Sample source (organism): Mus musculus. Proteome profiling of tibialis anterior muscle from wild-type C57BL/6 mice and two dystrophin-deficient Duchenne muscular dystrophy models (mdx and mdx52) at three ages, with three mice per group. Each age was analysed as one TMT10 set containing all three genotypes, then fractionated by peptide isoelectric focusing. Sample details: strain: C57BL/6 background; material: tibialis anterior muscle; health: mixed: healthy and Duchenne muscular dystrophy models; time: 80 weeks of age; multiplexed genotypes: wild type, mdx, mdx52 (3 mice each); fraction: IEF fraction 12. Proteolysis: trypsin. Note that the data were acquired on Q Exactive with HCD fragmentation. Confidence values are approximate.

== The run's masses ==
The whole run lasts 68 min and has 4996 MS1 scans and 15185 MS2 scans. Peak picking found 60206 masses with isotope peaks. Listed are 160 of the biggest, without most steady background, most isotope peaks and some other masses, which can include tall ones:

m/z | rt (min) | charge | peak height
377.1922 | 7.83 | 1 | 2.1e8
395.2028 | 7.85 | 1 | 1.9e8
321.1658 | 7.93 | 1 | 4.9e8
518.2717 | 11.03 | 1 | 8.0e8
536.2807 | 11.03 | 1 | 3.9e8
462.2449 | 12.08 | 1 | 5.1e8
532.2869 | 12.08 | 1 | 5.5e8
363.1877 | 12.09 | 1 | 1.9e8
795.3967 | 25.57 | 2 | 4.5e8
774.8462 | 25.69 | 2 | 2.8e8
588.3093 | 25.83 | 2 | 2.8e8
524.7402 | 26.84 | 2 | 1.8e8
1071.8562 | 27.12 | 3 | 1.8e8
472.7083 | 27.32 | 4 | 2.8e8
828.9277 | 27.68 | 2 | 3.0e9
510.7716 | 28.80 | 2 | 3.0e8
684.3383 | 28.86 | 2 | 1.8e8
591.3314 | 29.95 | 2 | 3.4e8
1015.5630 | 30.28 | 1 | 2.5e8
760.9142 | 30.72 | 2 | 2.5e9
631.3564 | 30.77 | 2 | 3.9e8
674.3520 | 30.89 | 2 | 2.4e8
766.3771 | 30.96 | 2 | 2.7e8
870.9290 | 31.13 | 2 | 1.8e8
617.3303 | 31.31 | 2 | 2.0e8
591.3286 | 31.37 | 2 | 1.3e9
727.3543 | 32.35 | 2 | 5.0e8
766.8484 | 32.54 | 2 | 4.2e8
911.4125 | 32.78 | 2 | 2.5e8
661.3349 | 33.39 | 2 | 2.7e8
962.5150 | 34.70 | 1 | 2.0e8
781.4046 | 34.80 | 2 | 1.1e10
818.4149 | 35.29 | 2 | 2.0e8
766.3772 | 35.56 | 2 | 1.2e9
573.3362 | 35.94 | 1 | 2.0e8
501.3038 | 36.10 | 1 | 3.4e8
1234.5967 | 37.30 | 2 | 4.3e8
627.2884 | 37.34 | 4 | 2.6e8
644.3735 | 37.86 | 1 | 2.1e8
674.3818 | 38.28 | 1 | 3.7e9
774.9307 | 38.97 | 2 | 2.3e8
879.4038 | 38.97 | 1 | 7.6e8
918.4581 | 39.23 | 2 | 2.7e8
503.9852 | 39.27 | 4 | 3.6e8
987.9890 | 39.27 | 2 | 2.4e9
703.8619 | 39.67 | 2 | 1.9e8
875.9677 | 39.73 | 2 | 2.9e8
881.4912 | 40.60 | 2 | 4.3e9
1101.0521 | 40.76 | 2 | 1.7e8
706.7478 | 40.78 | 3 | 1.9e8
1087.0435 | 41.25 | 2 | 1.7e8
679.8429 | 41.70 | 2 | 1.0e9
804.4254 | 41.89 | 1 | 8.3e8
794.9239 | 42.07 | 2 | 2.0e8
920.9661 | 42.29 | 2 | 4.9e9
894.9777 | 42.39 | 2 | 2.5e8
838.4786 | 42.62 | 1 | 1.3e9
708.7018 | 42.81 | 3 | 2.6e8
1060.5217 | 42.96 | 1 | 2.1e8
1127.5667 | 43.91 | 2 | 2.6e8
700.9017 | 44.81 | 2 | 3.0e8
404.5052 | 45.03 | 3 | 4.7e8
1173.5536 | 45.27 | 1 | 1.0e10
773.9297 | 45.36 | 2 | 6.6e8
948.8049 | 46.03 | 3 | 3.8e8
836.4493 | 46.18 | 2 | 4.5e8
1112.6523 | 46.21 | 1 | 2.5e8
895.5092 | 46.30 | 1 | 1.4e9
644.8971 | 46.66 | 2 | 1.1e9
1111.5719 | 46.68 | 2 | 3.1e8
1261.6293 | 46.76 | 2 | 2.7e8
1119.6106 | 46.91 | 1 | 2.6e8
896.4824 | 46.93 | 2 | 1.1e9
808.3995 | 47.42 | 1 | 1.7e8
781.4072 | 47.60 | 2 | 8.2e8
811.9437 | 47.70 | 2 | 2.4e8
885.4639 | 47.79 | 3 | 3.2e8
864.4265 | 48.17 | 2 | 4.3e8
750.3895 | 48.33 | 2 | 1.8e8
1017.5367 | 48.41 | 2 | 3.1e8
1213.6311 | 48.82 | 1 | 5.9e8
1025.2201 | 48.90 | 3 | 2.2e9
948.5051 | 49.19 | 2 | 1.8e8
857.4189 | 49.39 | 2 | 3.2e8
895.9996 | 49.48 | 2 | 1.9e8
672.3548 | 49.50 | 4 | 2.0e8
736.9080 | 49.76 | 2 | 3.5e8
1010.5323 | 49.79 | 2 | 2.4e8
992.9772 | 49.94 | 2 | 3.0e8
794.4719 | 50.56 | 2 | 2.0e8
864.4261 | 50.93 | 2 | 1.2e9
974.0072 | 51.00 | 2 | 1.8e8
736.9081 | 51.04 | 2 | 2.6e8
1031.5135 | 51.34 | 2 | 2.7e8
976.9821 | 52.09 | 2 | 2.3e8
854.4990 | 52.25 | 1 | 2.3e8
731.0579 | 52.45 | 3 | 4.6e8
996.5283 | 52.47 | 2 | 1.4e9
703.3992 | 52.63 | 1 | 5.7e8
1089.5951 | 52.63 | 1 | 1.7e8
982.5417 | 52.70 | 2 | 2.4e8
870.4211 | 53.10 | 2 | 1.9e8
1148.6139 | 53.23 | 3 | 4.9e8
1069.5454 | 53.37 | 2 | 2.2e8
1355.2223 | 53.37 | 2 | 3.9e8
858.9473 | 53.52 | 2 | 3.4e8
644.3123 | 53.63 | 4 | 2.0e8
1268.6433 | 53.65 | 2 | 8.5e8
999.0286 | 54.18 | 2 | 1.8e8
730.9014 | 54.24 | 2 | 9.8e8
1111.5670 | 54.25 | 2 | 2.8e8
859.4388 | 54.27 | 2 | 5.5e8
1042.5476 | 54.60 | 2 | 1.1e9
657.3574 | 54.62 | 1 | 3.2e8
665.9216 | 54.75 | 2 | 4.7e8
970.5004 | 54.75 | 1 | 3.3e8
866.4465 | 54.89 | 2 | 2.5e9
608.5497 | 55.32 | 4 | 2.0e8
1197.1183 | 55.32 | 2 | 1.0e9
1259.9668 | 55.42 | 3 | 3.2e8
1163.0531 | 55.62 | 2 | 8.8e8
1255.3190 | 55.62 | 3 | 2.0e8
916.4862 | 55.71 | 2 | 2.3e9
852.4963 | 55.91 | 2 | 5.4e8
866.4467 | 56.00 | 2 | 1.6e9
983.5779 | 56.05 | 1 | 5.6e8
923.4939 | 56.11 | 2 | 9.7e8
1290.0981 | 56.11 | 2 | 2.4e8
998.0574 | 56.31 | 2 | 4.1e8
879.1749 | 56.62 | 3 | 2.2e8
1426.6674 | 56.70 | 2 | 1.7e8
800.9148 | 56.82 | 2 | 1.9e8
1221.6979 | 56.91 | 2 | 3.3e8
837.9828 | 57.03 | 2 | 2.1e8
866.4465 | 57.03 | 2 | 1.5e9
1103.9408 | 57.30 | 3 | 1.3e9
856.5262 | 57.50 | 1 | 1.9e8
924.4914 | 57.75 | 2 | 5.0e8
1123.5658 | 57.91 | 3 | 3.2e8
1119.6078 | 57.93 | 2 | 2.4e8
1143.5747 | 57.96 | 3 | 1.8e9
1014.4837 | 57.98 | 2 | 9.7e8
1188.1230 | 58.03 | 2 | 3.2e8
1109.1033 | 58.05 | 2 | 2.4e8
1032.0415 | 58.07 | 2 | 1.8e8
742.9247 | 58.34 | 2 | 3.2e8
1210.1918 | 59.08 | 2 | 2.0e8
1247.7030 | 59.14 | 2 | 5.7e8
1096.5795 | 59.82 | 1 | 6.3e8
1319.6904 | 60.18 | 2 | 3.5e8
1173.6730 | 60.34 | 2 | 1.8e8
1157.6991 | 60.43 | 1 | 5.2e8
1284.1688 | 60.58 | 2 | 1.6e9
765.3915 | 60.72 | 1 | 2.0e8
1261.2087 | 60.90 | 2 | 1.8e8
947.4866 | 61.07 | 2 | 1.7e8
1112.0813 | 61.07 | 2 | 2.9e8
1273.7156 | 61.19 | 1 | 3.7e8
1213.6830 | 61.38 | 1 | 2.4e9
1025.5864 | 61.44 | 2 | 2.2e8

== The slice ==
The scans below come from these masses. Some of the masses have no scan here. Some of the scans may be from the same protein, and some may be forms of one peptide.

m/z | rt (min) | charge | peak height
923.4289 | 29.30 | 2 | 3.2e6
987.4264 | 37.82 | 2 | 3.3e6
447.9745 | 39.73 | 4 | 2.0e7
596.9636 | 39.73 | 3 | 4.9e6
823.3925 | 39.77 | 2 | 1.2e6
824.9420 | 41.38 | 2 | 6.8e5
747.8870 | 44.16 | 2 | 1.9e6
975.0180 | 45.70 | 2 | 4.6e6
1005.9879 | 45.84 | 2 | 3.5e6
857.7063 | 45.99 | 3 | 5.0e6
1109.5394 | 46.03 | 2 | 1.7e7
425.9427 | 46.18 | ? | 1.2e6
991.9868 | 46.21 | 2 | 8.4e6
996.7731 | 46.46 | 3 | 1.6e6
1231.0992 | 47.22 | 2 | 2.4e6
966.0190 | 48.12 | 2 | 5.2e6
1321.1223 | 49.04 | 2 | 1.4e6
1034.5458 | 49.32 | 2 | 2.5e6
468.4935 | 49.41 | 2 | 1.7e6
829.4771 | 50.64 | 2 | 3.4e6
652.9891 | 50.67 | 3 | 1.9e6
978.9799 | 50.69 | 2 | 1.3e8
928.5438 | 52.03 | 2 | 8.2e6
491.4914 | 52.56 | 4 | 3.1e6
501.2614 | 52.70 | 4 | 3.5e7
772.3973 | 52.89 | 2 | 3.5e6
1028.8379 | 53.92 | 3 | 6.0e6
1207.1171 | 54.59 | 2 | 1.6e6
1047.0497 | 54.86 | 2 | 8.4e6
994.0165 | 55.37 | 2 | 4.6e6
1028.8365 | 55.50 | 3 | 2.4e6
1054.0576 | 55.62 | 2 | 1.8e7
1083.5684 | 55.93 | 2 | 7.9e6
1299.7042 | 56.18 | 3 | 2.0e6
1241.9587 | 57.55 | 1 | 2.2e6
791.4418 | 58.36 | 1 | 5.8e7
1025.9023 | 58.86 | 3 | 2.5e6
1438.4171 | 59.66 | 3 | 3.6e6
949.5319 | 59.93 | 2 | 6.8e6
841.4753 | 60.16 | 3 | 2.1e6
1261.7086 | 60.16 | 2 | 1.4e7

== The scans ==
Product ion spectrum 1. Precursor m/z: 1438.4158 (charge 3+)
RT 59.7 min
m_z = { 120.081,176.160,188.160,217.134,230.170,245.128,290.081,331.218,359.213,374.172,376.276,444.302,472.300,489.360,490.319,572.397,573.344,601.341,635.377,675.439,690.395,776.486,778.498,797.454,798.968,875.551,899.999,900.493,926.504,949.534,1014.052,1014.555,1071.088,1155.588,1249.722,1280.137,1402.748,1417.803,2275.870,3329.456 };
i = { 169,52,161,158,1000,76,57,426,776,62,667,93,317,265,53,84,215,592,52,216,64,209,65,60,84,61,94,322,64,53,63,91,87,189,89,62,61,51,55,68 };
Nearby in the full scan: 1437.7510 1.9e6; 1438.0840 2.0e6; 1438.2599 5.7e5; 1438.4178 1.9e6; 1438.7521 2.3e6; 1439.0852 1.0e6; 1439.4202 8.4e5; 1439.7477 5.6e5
Identified fragments:
120.081: immonium F
217.134: internal PF-CO
230.170: tag ion
245.128: internal PF
290.081: internal EC[+57.0215]
331.218: a1
359.213: b1
374.172: internal PFE
376.276: y1
444.302: a2
472.300: b2
489.360: y2
573.344: a3
601.341: b3
675.439: y3
776.486: y4
797.454: b5
798.968: b10^2+
875.551: y5
899.999: b12^2+
900.493: b12^2+ iso1
926.504: b6
949.534: b13^2+
1014.052: b14^2+
1014.555: b14^2+ iso1
Proposed sequence: [+229.1629]-ELEPVEVVK[+229.1629]DSDVELEC[+57.0215]EVM[+15.9949]GTTPFEVTWLK[+229.1629] selected as M+2 - favoured; else [+229.1629]-ELEPVEVVK[+229.1629]DSDVELEC[+57.0215]EVMGTTP[+15.9949]FEVTWLK[+229.1629] selected as M+2 - outside chance
The doubt is over which residue is modified.

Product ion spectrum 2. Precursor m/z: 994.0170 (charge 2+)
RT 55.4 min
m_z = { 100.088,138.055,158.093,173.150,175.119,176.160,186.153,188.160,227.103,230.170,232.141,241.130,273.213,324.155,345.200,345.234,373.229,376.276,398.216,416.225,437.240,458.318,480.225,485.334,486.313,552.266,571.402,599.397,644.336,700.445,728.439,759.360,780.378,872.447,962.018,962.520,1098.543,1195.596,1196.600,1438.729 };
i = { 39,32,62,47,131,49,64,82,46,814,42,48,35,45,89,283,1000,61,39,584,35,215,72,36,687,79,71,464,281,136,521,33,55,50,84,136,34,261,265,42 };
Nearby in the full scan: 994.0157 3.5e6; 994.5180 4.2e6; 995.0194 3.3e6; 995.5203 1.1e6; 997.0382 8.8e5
Identified fragments:
158.093: y1-NH3
175.119: y1
227.103: internal EP
230.170: tag ion
324.155: internal EPP
345.234: a1
373.229: b1
416.225: y4-CH4SO
437.240: internal LEPP
458.318: a2
480.225: y4
486.313: b2
552.266: internal PPEID
571.402: a3
599.397: b3
644.336: y6-CH4SO
700.445: a4
728.439: b4
759.360: y7-CH4SO
872.447: y8-CH4SO
962.018: precursor-CH4SO^2+
962.520: precursor-CH4SO^2+ iso1
1098.543: y10-CH4SO
1195.596: y11-CH4SO
1196.600: y11-CH4SO iso1
Proposed sequence: [+229.1629]-E[+14.0157]ILEPPEIDLDASM[+15.9949]R - uncertain

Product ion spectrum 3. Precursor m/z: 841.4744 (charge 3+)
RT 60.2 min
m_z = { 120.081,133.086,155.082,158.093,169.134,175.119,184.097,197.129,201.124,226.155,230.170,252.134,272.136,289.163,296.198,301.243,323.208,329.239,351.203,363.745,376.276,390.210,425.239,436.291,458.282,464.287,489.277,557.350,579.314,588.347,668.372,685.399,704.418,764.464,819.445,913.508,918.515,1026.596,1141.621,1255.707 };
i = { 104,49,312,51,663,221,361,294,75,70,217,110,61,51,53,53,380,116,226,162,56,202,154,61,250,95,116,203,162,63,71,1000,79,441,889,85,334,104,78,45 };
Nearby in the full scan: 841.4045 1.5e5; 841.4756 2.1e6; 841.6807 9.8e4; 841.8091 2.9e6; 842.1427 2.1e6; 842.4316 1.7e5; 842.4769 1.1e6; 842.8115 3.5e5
Identified fragments:
120.081: immonium F
155.082: internal PG
158.093: y1-NH3
169.134: internal VP-CO
175.119: y1
197.129: internal VP
201.124: internal VT
230.170: tag ion
252.134: internal PGP
272.136: y2-NH3
289.163: y2
296.198: internal PVV
301.243: a1
329.239: b1
351.203: internal VPGP
390.210: y3
425.239: internal K[+100.0160]PV
458.282: b2
464.287: internal PGPVL
489.277: y4
557.350: b3
579.314: internal PGPVLD
588.347: y5
668.372: y6-NH3
685.399: y6
704.418: b4
819.445: b5
913.508: y7
918.515: b6
1026.596: y8
1141.621: y9
Proposed sequence: [+229.1629]-VEVFDVPGPVLDLK[+100.0160]PVVTNR - probable

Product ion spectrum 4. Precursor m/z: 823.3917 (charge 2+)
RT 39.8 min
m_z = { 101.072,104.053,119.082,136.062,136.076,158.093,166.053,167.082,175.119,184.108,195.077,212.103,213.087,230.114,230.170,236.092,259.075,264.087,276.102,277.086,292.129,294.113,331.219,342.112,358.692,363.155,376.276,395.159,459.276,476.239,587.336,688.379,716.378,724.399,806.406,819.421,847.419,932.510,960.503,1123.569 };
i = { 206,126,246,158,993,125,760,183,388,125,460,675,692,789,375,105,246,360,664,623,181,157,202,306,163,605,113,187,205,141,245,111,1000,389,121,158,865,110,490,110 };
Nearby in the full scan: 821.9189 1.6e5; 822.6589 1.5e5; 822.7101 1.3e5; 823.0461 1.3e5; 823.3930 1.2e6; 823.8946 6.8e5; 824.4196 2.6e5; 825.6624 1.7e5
Identified fragments:
101.072: immonium Q
104.053: immonium M
136.076: immonium Y
166.053: y1
230.114: y2-CH4SO
230.170: tag ion
276.102: y2-H2O
277.086: y2-NH3
292.129: internal YQ
294.113: y2
331.219: b1
395.159: y3
459.276: b2
587.336: b3
688.379: a4
716.378: b4
819.421: a5
847.419: b5
932.510: a6
960.503: b6
1123.569: b7
Proposed sequence: [+229.1629]-TQQEMLYQTQM[+15.9949] - secure

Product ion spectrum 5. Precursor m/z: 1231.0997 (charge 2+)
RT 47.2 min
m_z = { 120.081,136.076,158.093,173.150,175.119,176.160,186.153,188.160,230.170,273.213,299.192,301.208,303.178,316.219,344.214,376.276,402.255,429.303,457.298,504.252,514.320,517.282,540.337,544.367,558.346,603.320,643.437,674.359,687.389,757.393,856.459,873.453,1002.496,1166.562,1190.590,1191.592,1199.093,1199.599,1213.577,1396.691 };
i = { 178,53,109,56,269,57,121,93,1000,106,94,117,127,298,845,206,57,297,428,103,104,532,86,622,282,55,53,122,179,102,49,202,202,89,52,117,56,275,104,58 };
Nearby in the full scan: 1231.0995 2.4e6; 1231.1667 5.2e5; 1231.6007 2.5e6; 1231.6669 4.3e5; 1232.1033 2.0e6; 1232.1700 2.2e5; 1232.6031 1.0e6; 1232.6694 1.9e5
Identified fragments:
120.081: immonium F
136.076: immonium Y
158.093: y1-NH3
175.119: y1
230.170: tag ion
303.178: y3
316.219: a1
344.214: b1
429.303: a2
457.298: b2
504.252: y5
540.337: b3-H2O
558.346: b3
603.320: y6
674.359: y7
687.389: b4
757.393: y8-CH4SO
856.459: y9-CH4SO
873.453: b6
1002.496: b7
1199.093: precursor-CH4SO^2+
Proposed sequence: [+229.1629]-NLTEGEEYTFQVM[+15.9949]AVNSAGR - secure

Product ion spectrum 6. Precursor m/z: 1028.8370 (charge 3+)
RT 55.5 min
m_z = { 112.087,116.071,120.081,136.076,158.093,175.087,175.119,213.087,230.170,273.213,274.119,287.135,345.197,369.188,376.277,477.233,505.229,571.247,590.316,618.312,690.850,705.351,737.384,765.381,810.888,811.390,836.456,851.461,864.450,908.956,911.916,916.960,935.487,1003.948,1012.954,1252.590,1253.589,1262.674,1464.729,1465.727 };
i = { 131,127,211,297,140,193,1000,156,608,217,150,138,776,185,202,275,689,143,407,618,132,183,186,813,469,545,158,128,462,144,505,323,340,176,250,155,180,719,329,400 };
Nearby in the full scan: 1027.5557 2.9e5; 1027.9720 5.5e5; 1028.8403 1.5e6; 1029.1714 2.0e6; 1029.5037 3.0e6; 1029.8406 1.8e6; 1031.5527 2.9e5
Identified fragments:
112.087: immonium R-NH3
120.081: immonium F
136.076: immonium Y
158.093: y1-NH3
175.119: y1
213.087: internal PD
230.170: tag ion
274.119: internal AW[+15.9949]
287.135: y2-NH3
345.197: b1
369.188: internal DRP
477.233: a2
505.229: b2
590.316: a3
618.312: b3
737.384: a4
765.381: b4
810.888: b11^2+
811.390: b11^2+ iso1
836.456: a5
851.461: y7
864.450: b5
911.916: b13^2+
916.960: y17^2+
935.487: b6
1003.948: b16-NH3^2+
1252.590: b8
1253.589: b8 iso1
1262.674: y12
1464.729: y14
1465.727: y14 iso1
Proposed sequence: [+229.1629]-DC[+57.0215]IFVAW[+15.9949]DRPDSDGGSPITGYLIER - uncertain

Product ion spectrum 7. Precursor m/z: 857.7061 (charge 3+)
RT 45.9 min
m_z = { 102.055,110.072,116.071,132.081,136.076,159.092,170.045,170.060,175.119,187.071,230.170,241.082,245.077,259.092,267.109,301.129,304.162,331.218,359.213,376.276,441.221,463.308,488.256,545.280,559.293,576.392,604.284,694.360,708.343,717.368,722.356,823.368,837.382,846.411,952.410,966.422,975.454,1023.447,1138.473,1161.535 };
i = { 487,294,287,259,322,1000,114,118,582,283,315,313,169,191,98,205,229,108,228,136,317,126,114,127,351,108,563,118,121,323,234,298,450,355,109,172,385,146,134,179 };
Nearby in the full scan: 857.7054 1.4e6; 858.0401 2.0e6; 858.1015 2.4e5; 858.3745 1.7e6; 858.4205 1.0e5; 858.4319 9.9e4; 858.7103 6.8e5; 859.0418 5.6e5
Identified fragments:
102.055: immonium E
110.072: immonium H
136.076: immonium Y
159.092: immonium W
175.119: y1
187.071: internal EG
230.170: tag ion
241.082: internal EE-H2O
245.077: internal DE
259.092: internal EE
267.109: internal HE
301.129: internal YH
304.162: y2
331.218: a1
359.213: b1
441.221: y3
488.256: b2
545.280: b3
604.284: y4
708.343: b4
717.368: y5
823.368: b5
846.411: y6
952.410: b6
975.454: y7
1138.473: b8
1161.535: y8
Proposed sequence: [+229.1629]-EEGYDEGEE[+14.0157]EWEEIYHER - outside chance; else [+229.1629]-EEGYDEGEEE[+14.0157]WEEIYHER - outside chance; else [+229.1629]-EEGYDE[+14.0157]GEEEWEEIYHER - outside chance; else [+229.1629]-EEGYD[+14.0157]EGEEEWEEIYHER - outside chance
The doubt is over which residue is modified.

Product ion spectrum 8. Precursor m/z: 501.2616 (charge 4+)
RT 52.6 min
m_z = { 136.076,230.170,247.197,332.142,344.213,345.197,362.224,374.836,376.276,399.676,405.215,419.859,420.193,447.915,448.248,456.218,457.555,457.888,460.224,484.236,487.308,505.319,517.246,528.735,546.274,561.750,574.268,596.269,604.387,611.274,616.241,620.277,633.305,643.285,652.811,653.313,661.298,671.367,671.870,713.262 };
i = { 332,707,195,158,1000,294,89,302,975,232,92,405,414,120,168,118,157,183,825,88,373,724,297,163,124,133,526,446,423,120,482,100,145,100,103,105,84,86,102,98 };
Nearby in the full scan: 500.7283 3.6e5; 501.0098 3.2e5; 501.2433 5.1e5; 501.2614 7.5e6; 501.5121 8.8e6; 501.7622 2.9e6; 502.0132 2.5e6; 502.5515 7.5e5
Identified fragments: none made
Proposed sequence: none found

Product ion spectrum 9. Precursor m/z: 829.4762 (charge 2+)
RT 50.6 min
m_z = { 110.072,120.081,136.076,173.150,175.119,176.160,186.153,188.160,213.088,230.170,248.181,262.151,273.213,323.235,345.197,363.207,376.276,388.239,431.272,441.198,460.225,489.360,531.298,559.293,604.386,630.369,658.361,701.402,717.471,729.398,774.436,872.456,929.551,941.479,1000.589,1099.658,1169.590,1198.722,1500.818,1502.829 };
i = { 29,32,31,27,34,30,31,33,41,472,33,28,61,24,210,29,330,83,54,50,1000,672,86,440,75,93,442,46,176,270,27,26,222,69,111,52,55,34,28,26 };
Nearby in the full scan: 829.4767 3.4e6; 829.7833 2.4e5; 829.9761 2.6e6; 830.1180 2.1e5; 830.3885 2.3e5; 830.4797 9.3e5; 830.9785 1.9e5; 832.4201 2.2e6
Identified fragments:
213.088: internal PD
230.170: tag ion
345.197: b1
376.276: y1
441.198: internal PDLD
460.225: b2
489.360: y2
531.298: a3
559.293: b3
604.386: y3
630.369: a4
658.361: b4
701.402: a5
717.471: y4
729.398: b5
929.551: y6
941.479: b7
1000.589: y7
1099.658: y8
1169.590: b9
1198.722: y9
Proposed sequence: [+229.1629]-DDVVAPDLDLK[+229.1629] - secure

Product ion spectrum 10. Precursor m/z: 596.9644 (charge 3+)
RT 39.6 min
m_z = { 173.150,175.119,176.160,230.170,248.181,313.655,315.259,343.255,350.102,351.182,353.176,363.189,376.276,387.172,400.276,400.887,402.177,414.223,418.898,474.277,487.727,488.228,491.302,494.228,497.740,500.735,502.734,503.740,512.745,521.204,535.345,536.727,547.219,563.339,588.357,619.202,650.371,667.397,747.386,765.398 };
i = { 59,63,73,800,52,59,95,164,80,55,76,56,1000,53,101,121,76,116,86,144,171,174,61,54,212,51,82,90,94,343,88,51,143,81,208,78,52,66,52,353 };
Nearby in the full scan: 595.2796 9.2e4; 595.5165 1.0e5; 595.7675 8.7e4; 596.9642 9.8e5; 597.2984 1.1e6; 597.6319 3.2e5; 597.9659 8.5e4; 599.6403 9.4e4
Identified fragments:
230.170: tag ion
315.259: a1
343.255: b1
350.102: internal D[+37.9469]VP
376.276: y1
400.276: b2
474.277: y2-NH3
491.302: y2
503.740: y7-H2O^2+
512.745: y7^2+
535.345: a3
563.339: b3
588.357: y3
650.371: b4
747.386: b5-H2O
765.398: b5
Proposed sequence: [+229.1629]-IGYSDPSDVPDK[+229.1629], carrying a calcium ion in place of two protons (+37.947 Da) at an undetermined site - probable

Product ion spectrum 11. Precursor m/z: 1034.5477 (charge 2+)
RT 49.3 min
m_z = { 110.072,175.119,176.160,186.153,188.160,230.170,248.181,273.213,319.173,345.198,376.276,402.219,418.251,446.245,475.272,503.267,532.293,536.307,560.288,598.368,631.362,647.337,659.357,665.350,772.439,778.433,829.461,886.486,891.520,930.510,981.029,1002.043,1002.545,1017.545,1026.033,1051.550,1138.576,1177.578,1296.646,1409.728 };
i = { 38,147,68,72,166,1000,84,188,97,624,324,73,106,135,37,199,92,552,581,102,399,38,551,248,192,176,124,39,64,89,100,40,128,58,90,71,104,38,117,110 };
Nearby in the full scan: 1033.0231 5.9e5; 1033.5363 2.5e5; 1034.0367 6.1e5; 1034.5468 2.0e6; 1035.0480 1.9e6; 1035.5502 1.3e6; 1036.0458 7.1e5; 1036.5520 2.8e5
Identified fragments:
230.170: tag ion
345.198: b1
376.276: y1
418.251: a2
446.245: b2
475.272: a3
503.267: b3
532.293: a4
536.307: y2
560.288: b4
631.362: a5
647.337: y3-H2O
659.357: b5
665.350: y3
772.439: b6
778.433: y4
829.461: b7
891.520: y5
930.510: b8
1017.545: b9
1026.033: precursor-NH3^2+
1051.550: y6
1138.576: y7
1177.578: b10
1296.646: y9
1409.728: y10
Proposed sequence: [+229.1629]-DTGGVLGTSC[+57.0215]ILEC[+57.0215]K[+229.1629] - secure

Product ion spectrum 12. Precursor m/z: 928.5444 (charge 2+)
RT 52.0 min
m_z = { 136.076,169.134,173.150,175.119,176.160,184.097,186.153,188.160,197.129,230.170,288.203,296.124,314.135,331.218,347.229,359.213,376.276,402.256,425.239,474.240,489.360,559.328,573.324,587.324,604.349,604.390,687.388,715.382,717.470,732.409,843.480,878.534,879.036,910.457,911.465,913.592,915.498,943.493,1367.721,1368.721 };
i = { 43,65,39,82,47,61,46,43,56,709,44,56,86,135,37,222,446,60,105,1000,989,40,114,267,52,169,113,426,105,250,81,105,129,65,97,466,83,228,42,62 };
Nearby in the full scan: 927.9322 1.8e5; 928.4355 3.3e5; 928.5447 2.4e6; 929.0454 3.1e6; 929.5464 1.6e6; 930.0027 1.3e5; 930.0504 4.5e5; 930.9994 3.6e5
Identified fragments:
169.134: internal PV-CO
197.129: internal PV
230.170: tag ion
331.218: a1
359.213: b1
376.276: y1
425.239: internal K[+100.0160]PV
474.240: b2
489.360: y2
559.328: a3
587.324: b3
604.390: y3
687.388: a4
715.382: b4
717.470: y4
913.592: y6
915.498: a5
943.493: b5
1367.721: b9
1368.721: b9 iso1
Proposed sequence: [+229.1629]-EDLQK[+100.0160]PVLDLK[+229.1629] - probable

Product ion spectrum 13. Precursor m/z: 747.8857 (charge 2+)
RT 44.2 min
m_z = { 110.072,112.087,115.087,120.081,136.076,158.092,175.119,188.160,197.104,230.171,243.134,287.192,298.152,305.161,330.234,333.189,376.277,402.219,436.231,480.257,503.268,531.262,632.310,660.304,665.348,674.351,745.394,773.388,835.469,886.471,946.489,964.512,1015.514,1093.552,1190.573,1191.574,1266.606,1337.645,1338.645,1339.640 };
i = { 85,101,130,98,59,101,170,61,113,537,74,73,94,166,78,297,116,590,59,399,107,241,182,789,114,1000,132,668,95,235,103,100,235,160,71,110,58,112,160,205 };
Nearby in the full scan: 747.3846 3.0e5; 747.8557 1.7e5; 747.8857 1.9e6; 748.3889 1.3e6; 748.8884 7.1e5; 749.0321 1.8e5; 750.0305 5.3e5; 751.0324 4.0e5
Identified fragments:
112.087: immonium R-NH3
120.081: immonium F
230.171: tag ion
243.134: internal EI
287.192: b1
305.161: y2-NH3
402.219: b2
480.257: y4
503.268: a3
531.262: b3
632.310: a4
660.304: b4
665.348: b10^2+
745.394: a5
773.388: b5
835.469: y7
886.471: b6
964.512: y8
1015.514: b7
1093.552: y9
1190.573: y10-H2O
Proposed sequence: [+229.1629]-GDEEIIETGRF - secure

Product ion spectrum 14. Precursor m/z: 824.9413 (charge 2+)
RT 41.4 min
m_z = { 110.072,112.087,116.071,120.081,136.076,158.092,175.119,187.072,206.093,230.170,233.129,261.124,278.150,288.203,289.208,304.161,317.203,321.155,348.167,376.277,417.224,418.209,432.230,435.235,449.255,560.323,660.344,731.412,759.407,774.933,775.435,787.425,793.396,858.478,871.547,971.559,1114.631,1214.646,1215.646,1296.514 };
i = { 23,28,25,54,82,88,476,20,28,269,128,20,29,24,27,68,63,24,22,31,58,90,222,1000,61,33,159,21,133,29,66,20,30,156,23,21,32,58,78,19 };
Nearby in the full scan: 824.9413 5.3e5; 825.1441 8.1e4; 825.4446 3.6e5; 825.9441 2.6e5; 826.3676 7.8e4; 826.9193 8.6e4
Identified fragments:
112.087: immonium R-NH3
136.076: immonium Y
158.092: y1-NH3
175.119: y1
230.170: tag ion
233.129: internal PY-CO
261.124: internal PY
289.208: a1
317.203: b1
321.155: y2-NH3
417.224: y3-H2O
418.209: y3-NH3
432.230: b2
435.235: y3
660.344: b3
731.412: a4
759.407: b4
858.478: b5
971.559: b6
1214.646: b8
1215.646: b8 iso1
Proposed sequence: [+229.1629]-SDK[+100.0160]VVIQDPYR - probable

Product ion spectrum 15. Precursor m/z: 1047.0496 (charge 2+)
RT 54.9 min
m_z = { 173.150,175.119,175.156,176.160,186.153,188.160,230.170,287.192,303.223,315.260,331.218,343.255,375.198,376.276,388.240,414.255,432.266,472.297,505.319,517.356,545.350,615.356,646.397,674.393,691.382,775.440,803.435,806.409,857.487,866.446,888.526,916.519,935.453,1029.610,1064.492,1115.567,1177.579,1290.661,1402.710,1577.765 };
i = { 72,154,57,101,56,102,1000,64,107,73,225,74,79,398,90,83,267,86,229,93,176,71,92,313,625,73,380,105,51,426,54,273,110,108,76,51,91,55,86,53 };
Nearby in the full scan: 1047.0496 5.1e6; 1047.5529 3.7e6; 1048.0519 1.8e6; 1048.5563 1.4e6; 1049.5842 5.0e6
Identified fragments:
230.170: tag ion
303.223: a1
331.218: b1
376.276: y1
414.255: b2-H2O
432.266: b2
505.319: y2
517.356: a3
545.350: b3
646.397: a4
674.393: b4
691.382: y4
775.440: a5
803.435: b5
806.409: y5
888.526: a6
916.519: b6
935.453: y6
1029.610: b7
1064.492: y7
1177.579: y8
1290.661: y9
1402.710: b10
Proposed sequence: [+229.1629]-TTLEELLEEDGEEK[+229.1629] - secure

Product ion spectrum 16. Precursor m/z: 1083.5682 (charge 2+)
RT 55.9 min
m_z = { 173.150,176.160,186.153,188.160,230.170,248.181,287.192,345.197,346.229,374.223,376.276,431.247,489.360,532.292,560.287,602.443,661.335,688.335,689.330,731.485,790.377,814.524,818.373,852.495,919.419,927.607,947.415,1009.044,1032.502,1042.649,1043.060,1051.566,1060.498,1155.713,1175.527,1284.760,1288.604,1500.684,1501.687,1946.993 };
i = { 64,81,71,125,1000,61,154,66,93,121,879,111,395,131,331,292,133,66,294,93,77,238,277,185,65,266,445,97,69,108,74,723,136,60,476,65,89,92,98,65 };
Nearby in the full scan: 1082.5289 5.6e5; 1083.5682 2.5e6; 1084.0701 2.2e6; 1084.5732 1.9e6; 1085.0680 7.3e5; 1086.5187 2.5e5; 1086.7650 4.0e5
Identified fragments:
230.170: tag ion
287.192: b1
346.229: a2
374.223: b2
376.276: y1
431.247: b3
489.360: y2
532.292: a4
560.287: b4
602.443: y3
661.335: a5
689.330: b5
731.485: y4
790.377: a6
814.524: y5-CH4SO
818.373: b6
919.419: a7
927.607: y6-CH4SO
947.415: b7
1032.502: a8
1051.566: precursor-CH4SO^2+
1060.498: b8
1155.713: y8-CH4SO
1175.527: b9
1284.760: y9-CH4SO
1288.604: b10
1500.684: b12-CH4SO
1501.687: b12-CH4SO iso1
Proposed sequence: [+229.1629]-GSGEEEEIDIM[+15.9949]ELLK[+229.1629] - secure

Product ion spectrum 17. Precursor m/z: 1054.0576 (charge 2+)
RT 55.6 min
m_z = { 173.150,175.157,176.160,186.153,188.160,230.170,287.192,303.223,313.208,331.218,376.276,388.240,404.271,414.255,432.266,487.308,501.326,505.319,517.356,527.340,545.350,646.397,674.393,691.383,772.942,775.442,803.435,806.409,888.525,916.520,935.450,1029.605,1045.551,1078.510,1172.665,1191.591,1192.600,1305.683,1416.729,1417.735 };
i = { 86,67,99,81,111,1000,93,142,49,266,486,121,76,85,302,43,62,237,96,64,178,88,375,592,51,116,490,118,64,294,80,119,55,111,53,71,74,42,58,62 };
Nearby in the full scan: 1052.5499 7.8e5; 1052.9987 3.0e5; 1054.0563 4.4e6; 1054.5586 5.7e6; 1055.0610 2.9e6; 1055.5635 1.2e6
Relative to scan 15, this peptide measures about 14.02 Da heavier. Recurring here: scan 15's b5, b6, b7, y1, y2, y4, y5 and y6. Moved by the same mass: scan 15's b10 to 1416.729, y7 to 1078.510, y8 to 1191.591.
Identified fragments:
230.170: tag ion
303.223: a1
331.218: b1
376.276: y1
404.271: a2
414.255: b2-H2O
432.266: b2
487.308: y2-H2O
505.319: y2
517.356: a3
527.340: b3-H2O
545.350: b3
646.397: a4
674.393: b4
691.383: y4
775.442: a5
803.435: b5
806.409: y5
888.525: a6
916.520: b6
935.450: y6
1029.605: b7
1045.551: precursor-NH3^2+
1078.510: y7
1172.665: b8
1191.591: y8
1192.600: y8 iso1
1416.729: b10
1417.735: b10 iso1
Proposed sequence: [+229.1629]-TTLEELLE[+14.0157]EDGEEK[+229.1629] - probable

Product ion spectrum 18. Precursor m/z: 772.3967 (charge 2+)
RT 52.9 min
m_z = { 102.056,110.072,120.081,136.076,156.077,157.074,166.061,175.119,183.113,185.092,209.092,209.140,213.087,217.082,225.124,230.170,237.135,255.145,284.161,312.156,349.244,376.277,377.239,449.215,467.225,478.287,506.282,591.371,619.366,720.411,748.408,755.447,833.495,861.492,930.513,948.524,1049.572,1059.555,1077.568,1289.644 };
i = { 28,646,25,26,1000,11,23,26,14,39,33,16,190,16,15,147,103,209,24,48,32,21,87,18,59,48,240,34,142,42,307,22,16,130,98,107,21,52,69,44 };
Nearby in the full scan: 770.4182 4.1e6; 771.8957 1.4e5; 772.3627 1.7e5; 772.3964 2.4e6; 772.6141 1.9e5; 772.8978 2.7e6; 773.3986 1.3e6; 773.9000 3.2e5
Identified fragments:
102.056: immonium E
110.072: immonium H
120.081: immonium F
156.077: y1
185.092: internal PD-CO
213.087: internal PD
217.082: internal SE
230.170: tag ion
237.135: y2-H2O
255.145: y2
312.156: internal PDV
349.244: a1
377.239: b1
449.215: y4-H2O
467.225: y4
478.287: a2
506.282: b2
591.371: a3
619.366: b3
720.411: a4
748.408: b4
833.495: a5
861.492: b5
930.513: b6-H2O
948.524: b6
1049.572: a7
1059.555: b7-H2O
1077.568: b7
1289.644: b9
Proposed sequence: [+229.1629]-FEIELSEPDVH - secure

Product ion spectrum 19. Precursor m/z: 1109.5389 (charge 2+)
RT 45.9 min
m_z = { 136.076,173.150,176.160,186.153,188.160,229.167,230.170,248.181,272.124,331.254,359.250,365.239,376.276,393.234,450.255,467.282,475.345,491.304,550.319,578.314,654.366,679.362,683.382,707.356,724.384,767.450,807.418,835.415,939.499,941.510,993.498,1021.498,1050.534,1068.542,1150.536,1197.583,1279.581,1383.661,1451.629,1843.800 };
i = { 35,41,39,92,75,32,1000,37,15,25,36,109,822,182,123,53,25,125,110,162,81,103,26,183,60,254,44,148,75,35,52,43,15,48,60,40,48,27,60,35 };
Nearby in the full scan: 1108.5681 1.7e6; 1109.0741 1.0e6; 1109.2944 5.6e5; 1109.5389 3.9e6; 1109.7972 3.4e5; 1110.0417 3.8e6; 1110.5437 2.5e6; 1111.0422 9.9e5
Identified fragments:
136.076: immonium Y
230.170: tag ion
359.250: y1-NH3
365.239: a1
376.276: y1
393.234: b1
450.255: b2
491.304: y2
550.319: a3
578.314: b3
654.366: y3
679.362: a4
707.356: b4
767.450: y4
807.418: a5
835.415: b5
939.499: y6
993.498: a6
1021.498: b6
1050.534: y7-H2O
1068.542: y7
1150.536: b7
1197.583: y8
1279.581: b8
1383.661: y9
1451.629: b10
Proposed sequence: [+229.1629]-YGQEQWEEGDLYDK[+229.1629] - secure

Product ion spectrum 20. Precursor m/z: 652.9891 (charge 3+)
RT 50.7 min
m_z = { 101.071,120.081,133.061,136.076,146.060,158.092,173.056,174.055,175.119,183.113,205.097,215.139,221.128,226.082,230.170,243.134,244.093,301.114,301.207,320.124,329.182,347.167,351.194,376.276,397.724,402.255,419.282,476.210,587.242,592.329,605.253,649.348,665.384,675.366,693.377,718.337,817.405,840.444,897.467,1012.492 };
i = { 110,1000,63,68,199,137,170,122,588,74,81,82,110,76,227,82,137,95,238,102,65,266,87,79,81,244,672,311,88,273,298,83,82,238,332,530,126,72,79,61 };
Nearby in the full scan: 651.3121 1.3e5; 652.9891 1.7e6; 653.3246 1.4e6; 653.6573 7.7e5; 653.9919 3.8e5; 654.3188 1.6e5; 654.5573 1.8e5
Identified fragments:
101.071: immonium Q
120.081: immonium F
158.092: y1-NH3
173.056: internal GD
175.119: y1
205.097: internal FG
215.139: internal LE-CO
230.170: tag ion
243.134: internal LE
244.093: internal DQ
301.114: internal GDQ
301.207: b1
320.124: internal FGD
347.167: y3
402.255: b2
476.210: y4
587.242: y5-H2O
592.329: b3
605.253: y5
665.384: a4
675.366: b4-H2O
693.377: b4
718.337: y6
817.405: y7
840.444: b5
897.467: b6
1012.492: b7
Proposed sequence: [+229.1629]-ATW[+3.9949]TFGDQVLEEGDR - probable

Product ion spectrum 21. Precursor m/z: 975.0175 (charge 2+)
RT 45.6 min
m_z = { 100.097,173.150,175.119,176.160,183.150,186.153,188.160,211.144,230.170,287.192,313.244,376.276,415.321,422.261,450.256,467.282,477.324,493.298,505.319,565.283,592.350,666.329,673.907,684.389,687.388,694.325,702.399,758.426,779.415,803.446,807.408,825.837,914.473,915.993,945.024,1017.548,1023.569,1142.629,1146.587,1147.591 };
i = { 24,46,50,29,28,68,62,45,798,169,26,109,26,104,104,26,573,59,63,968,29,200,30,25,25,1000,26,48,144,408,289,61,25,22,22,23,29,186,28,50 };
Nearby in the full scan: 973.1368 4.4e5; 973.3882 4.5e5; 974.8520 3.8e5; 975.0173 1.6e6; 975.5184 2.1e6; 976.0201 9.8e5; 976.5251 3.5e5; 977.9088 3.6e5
Identified fragments:
183.150: internal IP-CO
211.144: internal IP
230.170: tag ion
287.192: b1
422.261: a2
450.256: b2
477.324: y2
565.283: b3
592.350: y3
666.329: a4
684.389: internal PNDK[+229.1629]
694.325: b4
779.415: a5
803.446: y5
807.408: b5
914.473: y6-H2O
1017.548: b7
1142.629: y8
1146.587: b8
Proposed sequence: [+229.1629]-GYDEIPLEPNDK[+229.1629]T - secure

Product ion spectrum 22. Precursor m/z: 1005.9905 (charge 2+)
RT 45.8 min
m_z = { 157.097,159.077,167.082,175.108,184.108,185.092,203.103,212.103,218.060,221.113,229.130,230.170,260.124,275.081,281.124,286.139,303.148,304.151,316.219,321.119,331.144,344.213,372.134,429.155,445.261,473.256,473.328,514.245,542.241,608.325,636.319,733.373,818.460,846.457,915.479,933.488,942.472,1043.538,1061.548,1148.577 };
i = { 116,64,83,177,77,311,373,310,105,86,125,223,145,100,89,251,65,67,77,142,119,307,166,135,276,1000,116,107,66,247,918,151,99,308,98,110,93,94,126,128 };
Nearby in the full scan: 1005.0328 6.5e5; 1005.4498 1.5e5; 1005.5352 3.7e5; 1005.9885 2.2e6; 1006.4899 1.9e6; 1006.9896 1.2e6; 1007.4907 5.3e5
Identified fragments:
157.097: internal SP-CO
167.082: internal SP-H2O
184.108: internal PN-CO
185.092: internal SP
203.103: y2-H2O
212.103: internal PN
218.060: internal C[+57.0215]G
221.113: y2
230.170: tag ion
275.081: internal NC[+57.0215]
304.151: y3-H2O
316.219: a1
331.144: internal C[+57.0215]GI
344.213: b1
372.134: internal PNC[+57.0215]
429.155: internal PNC[+57.0215]G
445.261: a2
473.256: b2
542.241: internal PNC[+57.0215]GI
608.325: a3
636.319: b3
733.373: b4
818.460: a5
846.457: b5
915.479: b6-H2O
933.488: b6
1043.538: b7-H2O
1061.548: b7
1148.577: b8
Proposed sequence: [+229.1629]-NEYPLSQSPNC[+57.0215]GITTT - secure

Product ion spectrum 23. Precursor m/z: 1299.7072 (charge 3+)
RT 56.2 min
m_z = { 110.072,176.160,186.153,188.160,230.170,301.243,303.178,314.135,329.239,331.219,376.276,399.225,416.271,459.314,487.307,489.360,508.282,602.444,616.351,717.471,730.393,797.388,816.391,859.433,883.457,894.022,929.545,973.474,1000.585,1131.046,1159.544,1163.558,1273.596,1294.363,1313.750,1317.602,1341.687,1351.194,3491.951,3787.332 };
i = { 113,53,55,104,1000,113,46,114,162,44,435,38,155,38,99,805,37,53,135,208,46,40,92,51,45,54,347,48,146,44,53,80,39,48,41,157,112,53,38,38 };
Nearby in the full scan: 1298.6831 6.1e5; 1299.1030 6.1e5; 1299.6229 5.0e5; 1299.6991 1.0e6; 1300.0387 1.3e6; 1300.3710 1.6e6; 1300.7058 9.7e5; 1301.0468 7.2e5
Compared with scan 9, this peptide measures about 2239.16 Da heavier. Recurring here: that scan's y1, y2, y4, y6 and y7.
Identified fragments:
230.170: tag ion
301.243: a1
314.135: internal PSE
329.239: b1
376.276: y1
416.271: b2
459.314: a3
487.307: b3
489.360: y2
616.351: b4
717.471: y4
730.393: b5
859.433: b6
929.545: y6
973.474: b7
1000.585: y7
1159.544: b9
1313.750: y10
1317.602: b11
1341.687: b22-NH3^2+
Proposed sequence: [+229.1629]-VSAENENGEGTPSEIVVVAK[+229.1629]DDVVAPDLDLK[+229.1629] - secure

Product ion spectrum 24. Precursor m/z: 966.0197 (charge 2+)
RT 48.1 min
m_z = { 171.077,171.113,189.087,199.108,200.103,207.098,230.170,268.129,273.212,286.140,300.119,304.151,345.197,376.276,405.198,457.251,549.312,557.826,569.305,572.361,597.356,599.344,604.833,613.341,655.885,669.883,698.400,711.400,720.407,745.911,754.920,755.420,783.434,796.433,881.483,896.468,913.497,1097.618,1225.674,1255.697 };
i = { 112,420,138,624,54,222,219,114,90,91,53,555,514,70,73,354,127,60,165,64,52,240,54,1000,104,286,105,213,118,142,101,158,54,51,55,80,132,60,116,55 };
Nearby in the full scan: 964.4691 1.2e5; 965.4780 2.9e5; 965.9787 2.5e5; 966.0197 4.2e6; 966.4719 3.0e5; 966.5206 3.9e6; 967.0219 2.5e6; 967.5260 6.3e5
Identified fragments:
171.113: internal TP-CO
189.087: y2-H2O
199.108: internal TP
200.103: internal AQ
207.098: y2
230.170: tag ion
286.140: y3-H2O
300.119: internal PSD
304.151: y3
345.197: b1
405.198: y4
549.312: b8^2+
597.356: b3-NH3
604.833: b9-NH3^2+
613.341: b9^2+
669.883: b10^2+
711.400: b11-H2O^2+
720.407: b11^2+
754.920: b12-H2O^2+
755.420: b12-H2O^2+ iso1
896.468: b6-NH3
913.497: b6
1097.618: b8
1225.674: b9
Proposed sequence: [+229.1629]-DIRPSDIAQITSTPTS - secure

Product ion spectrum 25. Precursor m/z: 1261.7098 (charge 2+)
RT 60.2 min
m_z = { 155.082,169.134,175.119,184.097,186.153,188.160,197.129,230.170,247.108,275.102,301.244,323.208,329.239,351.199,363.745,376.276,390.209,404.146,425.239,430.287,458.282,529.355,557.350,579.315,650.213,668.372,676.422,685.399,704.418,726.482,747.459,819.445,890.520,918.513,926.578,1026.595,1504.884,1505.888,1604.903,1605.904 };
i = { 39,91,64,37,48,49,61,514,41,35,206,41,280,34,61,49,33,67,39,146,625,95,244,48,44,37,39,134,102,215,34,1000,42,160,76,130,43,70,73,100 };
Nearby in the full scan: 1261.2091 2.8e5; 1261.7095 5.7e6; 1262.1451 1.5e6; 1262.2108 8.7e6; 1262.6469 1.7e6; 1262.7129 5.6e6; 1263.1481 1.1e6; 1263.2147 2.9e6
The same neutral mass as scan 3, at another charge and at about the same time. The peaks in common include scan 3's b3, b4, b5, b6, y1, y3, y6 and y8.
Identified fragments:
155.082: internal PG
169.134: internal VP-CO
175.119: y1
197.129: internal VP
230.170: tag ion
301.244: a1
329.239: b1
390.209: y3
425.239: internal K[+100.0160]PV
430.287: a2
458.282: b2
529.355: a3
557.350: b3
579.315: internal PGPVLD
668.372: y6-NH3
676.422: a4
685.399: y6
704.418: b4
819.445: b5
890.520: a6
918.513: b6
1026.595: y8
1604.903: y14
1605.904: y14 iso1
Proposed sequence: [+229.1629]-VEVFDVPGPVLDLK[+100.0160]PVVTNR - probable

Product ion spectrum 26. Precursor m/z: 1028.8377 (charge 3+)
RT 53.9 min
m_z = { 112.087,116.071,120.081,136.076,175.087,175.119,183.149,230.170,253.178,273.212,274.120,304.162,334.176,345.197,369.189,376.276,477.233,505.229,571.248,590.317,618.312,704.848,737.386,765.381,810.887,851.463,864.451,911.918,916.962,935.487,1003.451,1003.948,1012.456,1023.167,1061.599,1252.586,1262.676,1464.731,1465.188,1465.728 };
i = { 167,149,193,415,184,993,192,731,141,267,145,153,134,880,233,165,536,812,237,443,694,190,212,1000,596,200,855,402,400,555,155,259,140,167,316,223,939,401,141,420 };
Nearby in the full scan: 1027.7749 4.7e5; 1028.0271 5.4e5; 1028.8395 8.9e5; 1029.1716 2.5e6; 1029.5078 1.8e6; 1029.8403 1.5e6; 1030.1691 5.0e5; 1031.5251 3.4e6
Identified fragments:
112.087: immonium R-NH3
120.081: immonium F
136.076: immonium Y
175.119: y1
230.170: tag ion
274.120: internal C[+57.0215]I
304.162: y2
334.176: internal GYL
345.197: b1
369.189: internal DRP
477.233: a2
505.229: b2
590.317: a3
618.312: b3
704.848: b9^2+
737.386: a4
765.381: b4
810.887: b11^2+
851.463: y7
864.451: b5
911.918: b13^2+
916.962: y17^2+
935.487: b6
1003.451: b16-H2O^2+
1003.948: b16-NH3^2+
1012.456: b16^2+
1023.167: precursor-NH3^3+
1061.599: y9
1252.586: b8
1262.676: y12
1464.731: y14
1465.728: y14 iso1
Proposed sequence: [+229.1629]-DC[+57.0215]IFVAW[+15.9949]DRPDSDGGSPITGYLIER - favoured

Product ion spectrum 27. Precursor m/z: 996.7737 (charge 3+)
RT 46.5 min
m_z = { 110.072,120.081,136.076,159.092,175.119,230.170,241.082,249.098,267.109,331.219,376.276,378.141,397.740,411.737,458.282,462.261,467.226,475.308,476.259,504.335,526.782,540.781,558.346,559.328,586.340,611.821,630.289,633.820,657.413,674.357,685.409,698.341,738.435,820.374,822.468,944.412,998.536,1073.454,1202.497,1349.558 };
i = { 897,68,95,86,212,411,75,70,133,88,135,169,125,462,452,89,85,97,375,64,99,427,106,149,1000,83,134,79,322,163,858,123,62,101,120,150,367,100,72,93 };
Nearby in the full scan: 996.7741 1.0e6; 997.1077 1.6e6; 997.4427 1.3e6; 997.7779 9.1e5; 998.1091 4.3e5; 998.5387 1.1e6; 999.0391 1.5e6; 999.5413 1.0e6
Identified fragments:
110.072: immonium H
120.081: immonium F
136.076: immonium Y
159.092: immonium W
175.119: y1
230.170: tag ion
249.098: internal HE-H2O
267.109: internal HE
411.737: b4^2+
458.282: b1
467.226: y3
476.259: b5^2+
540.781: b6^2+
558.346: a2
586.340: b2
630.289: y4
633.820: b7^2+
657.413: a3
685.409: b3
698.341: b8^2+
820.374: b10^2+
822.468: b4
944.412: y7
1073.454: y8
1202.497: y9
1349.558: y10
Proposed sequence: [+229.1629]-K[+100.0160]QVHEEWEEDFEEGQEYYER - probable

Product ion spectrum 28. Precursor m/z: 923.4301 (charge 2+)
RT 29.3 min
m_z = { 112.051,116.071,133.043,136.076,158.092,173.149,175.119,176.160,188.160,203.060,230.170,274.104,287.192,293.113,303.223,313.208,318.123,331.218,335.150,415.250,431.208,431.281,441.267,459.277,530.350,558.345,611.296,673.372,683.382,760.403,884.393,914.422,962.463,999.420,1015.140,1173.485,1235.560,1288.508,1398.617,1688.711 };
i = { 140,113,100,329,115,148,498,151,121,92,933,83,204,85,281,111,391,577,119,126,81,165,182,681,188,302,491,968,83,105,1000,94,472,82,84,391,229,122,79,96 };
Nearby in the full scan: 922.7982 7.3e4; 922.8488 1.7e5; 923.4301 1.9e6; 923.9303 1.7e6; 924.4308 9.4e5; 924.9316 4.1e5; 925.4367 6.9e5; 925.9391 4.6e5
Identified fragments:
133.043: immonium C(cam)
136.076: immonium Y
158.092: y1-NH3
175.119: y1
230.170: tag ion
274.104: internal SGE
293.113: internal EY
303.223: a1
318.123: y2-NH3
331.218: b1
335.150: y2
431.208: y3-NH3
431.281: a2
441.267: b2-H2O
459.277: b2
530.350: a3
558.345: b3
611.296: y4
673.372: b4
760.403: b5
884.393: y7
914.422: precursor-H2O^2+
962.463: b7
999.420: y8
1173.485: y10
1235.560: b10
1288.508: y11
1398.617: b11
Proposed sequence: [+229.1629]-TQVDSSDSGEYIC[+57.0215]R - secure

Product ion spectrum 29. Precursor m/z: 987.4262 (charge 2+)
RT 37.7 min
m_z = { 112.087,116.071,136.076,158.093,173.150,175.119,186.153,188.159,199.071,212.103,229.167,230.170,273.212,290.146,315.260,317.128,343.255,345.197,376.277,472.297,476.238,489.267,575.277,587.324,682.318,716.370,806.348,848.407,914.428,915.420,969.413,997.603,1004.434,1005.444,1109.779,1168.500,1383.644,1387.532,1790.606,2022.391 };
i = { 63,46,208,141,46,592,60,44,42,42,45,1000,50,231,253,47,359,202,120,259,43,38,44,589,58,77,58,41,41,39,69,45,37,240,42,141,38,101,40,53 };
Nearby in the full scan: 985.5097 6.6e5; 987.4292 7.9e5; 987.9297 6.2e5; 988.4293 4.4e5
Identified fragments:
112.087: immonium R-NH3
136.076: immonium Y
158.093: y1-NH3
175.119: y1
230.170: tag ion
290.146: y2
315.260: a1
317.128: internal C[+57.0215]GV
343.255: b1
472.297: b2
575.277: y5
587.324: b3
716.370: b4
806.348: y7
969.413: y8
1005.444: b6
1168.500: b7
1387.532: y11
Proposed sequence: [+229.1629]-LEDEC[+57.0215]EYAC[+57.0215]GVEDR - secure

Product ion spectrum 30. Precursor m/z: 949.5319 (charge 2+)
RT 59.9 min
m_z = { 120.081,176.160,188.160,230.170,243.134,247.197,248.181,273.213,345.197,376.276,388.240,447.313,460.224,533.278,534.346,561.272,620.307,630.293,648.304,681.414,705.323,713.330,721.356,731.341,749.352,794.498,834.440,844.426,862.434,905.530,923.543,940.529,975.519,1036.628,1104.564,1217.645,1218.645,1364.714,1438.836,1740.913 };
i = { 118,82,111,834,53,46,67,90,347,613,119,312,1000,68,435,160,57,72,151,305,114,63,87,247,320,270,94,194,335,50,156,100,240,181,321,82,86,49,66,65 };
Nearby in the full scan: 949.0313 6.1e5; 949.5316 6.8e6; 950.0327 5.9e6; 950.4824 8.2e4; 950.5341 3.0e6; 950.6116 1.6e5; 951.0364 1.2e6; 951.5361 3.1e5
Identified fragments:
120.081: immonium F
230.170: tag ion
243.134: internal LE
345.197: b1
376.276: y1
447.313: y2
460.224: b2
533.278: a3
534.346: y3
561.272: b3
620.307: a4
630.293: b4-H2O
648.304: b4
681.414: y4
721.356: a5
731.341: b5-H2O
749.352: b5
794.498: y5
834.440: a6
844.426: b6-H2O
862.434: b6
905.530: y6-H2O
923.543: y6
940.529: precursor-H2O^2+
975.519: b7
1036.628: y7
1104.564: b8
1217.645: b9
1218.645: b9 iso1
1364.714: b10
1438.836: y11
Proposed sequence: [+229.1629]-DDTSTILELFSAK[+229.1629] - secure

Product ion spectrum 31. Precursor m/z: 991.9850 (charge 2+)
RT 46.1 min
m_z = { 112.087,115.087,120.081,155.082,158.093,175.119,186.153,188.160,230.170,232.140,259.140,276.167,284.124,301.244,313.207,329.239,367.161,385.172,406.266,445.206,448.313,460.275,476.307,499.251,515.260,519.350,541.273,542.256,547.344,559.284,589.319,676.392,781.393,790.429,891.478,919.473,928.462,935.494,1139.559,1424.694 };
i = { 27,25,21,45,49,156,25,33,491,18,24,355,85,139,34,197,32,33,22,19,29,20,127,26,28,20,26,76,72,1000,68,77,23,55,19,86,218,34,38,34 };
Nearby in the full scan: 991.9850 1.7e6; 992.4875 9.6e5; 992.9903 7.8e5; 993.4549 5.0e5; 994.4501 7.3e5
Identified fragments:
112.087: immonium R-NH3
120.081: immonium F
155.082: internal PG
158.093: y1-NH3
175.119: y1
230.170: tag ion
259.140: y2-NH3
276.167: y2
284.124: internal PGE
301.244: a1
329.239: b1
385.172: internal PGET
445.206: y4-NH3
448.313: a2
476.307: b2
519.350: a3
541.273: y5-H2O
542.256: y5-NH3
547.344: b3
559.284: y5
676.392: b4
790.429: b5
891.478: a6
919.473: b6
1139.559: b8
1424.694: b11
Proposed sequence: [+229.1629]-VFAENEYGIGDPGETR - secure

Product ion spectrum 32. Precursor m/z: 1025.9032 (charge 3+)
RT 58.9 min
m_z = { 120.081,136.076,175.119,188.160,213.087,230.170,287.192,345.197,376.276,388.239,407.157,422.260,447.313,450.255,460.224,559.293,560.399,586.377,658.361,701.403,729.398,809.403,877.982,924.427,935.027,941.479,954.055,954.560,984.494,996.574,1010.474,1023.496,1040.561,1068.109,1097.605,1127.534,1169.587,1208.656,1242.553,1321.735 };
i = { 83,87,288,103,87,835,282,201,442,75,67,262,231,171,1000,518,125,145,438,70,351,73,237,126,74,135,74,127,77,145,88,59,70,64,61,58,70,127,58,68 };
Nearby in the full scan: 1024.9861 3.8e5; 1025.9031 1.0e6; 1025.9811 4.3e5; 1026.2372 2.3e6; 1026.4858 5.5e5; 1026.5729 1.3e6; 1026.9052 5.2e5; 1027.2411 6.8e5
Against scan 9, the neutral mass is about 1417.75 Da heavier. The peaks in common include that scan's b1, b2, b3, b4, b5, b7, b9 and y1.
Identified fragments:
136.076: immonium Y
213.087: internal PD
230.170: tag ion
345.197: b1
376.276: y1
447.313: y2
460.224: b2
559.293: b3
560.399: y3
586.377: internal DLK[+229.1629]
658.361: b4
701.403: a5
729.398: b5
877.982: b12^2+
941.479: b7
954.055: y12^2+
954.560: y12^2+ iso1
996.574: y6
1040.561: b15^2+
1068.109: y14^2+
1169.587: b9
1208.656: y8
1321.735: y9
Proposed sequence: [+229.1629]-DDVVAPDLDLK[+229.1629]DLPDLC[+57.0215]YLAK[+229.1629] - secure

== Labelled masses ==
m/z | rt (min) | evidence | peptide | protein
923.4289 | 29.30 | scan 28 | [+229.1629]-TQVDSSDSGEYIC[+57.0215]R | Ttn
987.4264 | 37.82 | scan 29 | [+229.1629]-LEDEC[+57.0215]EYAC[+57.0215]GVEDR | Ttn
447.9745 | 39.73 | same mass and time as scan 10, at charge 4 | [+229.1629]-IGYSDPSDVPDK[+229.1629] and a calcium ion in place of two protons (+37.947 Da), position not fixed by the fragments | Ttn
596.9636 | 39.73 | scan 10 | [+229.1629]-IGYSDPSDVPDK[+229.1629] + a calcium ion in place of two protons (+37.947 Da) (site open) | Ttn
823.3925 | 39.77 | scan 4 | [+229.1629]-TQQEMLYQTQM[+15.9949] | Ttn
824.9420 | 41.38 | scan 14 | [+229.1629]-SDK[+100.0160]VVIQDPYR | Ttn
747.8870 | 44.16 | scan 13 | [+229.1629]-GDEEIIETGRF | Ttn
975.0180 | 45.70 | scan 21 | [+229.1629]-GYDEIPLEPNDK[+229.1629]T | Ttn
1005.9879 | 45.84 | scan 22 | [+229.1629]-NEYPLSQSPNC[+57.0215]GITTT | Ttn
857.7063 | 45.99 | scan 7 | [+229.1629]-EEGYDEGEE[+14.0157]EWEEIYHER (only a guess) | Ttn, if the peptide is right
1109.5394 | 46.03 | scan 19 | [+229.1629]-YGQEQWEEGDLYDK[+229.1629] | Ttn
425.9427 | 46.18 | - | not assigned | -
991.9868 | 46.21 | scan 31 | [+229.1629]-VFAENEYGIGDPGETR | Ttn
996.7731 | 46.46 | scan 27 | [+229.1629]-K[+100.0160]QVHEEWEEDFEEGQEYYER | Ttn
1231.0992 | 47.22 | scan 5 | [+229.1629]-NLTEGEEYTFQVM[+15.9949]AVNSAGR | Ttn
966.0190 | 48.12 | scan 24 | [+229.1629]-DIRPSDIAQITSTPTS | Ttn
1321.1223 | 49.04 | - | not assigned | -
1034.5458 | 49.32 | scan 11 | [+229.1629]-DTGGVLGTSC[+57.0215]ILEC[+57.0215]K[+229.1629] | Ttn
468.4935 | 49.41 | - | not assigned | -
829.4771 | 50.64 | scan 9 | [+229.1629]-DDVVAPDLDLK[+229.1629] | Ttn
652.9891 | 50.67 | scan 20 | [+229.1629]-ATW[+3.9949]TFGDQVLEEGDR | Ttn
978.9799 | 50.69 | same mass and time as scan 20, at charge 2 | [+229.1629]-ATW[+3.9949]TFGDQVLEEGDR | Ttn
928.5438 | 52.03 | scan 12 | [+229.1629]-EDLQK[+100.0160]PVLDLK[+229.1629] | Ttn
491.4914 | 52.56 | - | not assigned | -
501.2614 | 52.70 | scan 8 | not assigned | -
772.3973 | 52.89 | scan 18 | [+229.1629]-FEIELSEPDVH | Ttn
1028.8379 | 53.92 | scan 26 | [+229.1629]-DC[+57.0215]IFVAW[+15.9949]DRPDSDGGSPITGYLIER (uncertain) | Ttn, if the peptide is right
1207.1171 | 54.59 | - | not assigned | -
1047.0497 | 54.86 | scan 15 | [+229.1629]-TTLEELLEEDGEEK[+229.1629] | Ttn
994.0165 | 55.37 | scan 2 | [+229.1629]-E[+14.0157]ILEPPEIDLDASM[+15.9949]R (only a guess) | Ttn, if the peptide is right
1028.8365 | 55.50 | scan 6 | [+229.1629]-DC[+57.0215]IFVAW[+15.9949]DRPDSDGGSPITGYLIER (only a guess) | Ttn, if the peptide is right
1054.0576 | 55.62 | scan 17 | [+229.1629]-TTLEELLE[+14.0157]EDGEEK[+229.1629] | Ttn
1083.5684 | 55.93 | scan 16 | [+229.1629]-GSGEEEEIDIM[+15.9949]ELLK[+229.1629] | Ttn
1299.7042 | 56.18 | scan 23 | [+229.1629]-VSAENENGEGTPSEIVVVAK[+229.1629]DDVVAPDLDLK[+229.1629] | Ttn
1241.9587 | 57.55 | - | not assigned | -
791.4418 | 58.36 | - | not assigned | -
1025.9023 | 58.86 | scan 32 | [+229.1629]-DDVVAPDLDLK[+229.1629]DLPDLC[+57.0215]YLAK[+229.1629] | Ttn
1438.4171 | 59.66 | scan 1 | [+229.1629]-ELEPVEVVK[+229.1629]DSDVELEC[+57.0215]EVM[+15.9949]GTTPFEVTWLK[+229.1629] selected as M+2 (site uncertain) | Ttn
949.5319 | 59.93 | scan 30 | [+229.1629]-DDTSTILELFSAK[+229.1629] | Ttn
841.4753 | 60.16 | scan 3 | [+229.1629]-VEVFDVPGPVLDLK[+100.0160]PVVTNR | Ttn
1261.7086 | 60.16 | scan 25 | [+229.1629]-VEVFDVPGPVLDLK[+100.0160]PVVTNR | Ttn

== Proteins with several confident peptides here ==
- Scans 1, 3, 4, 5, 9, 10, 11, 12, 13, 14, 15, 16, 17, 18, 19, 20, 21, 22, 23, 24, 25, 27, 28, 29, 30, 31 and 32: 25 peptides of Titin (Ttn, A2ASS6). These scans cover residues 1185-1195, 1267-1280, 1690-1703, 5707-5719, 5848-5878, 6696-6710, 7851-7866, 8909-8922, 9458-9472, 9997-10016, 13130-13142, 13559-13569, 14287-14297, 14675-14688, 15215-15229, 16980-16999, 17376-17386, 19985-19995, 21459-21470, 21649-21664, 21744-21784, 22208-22223 and 22815-22834 of its 35213 residues. Scans 2, 6, 7 and 26 may belong here too.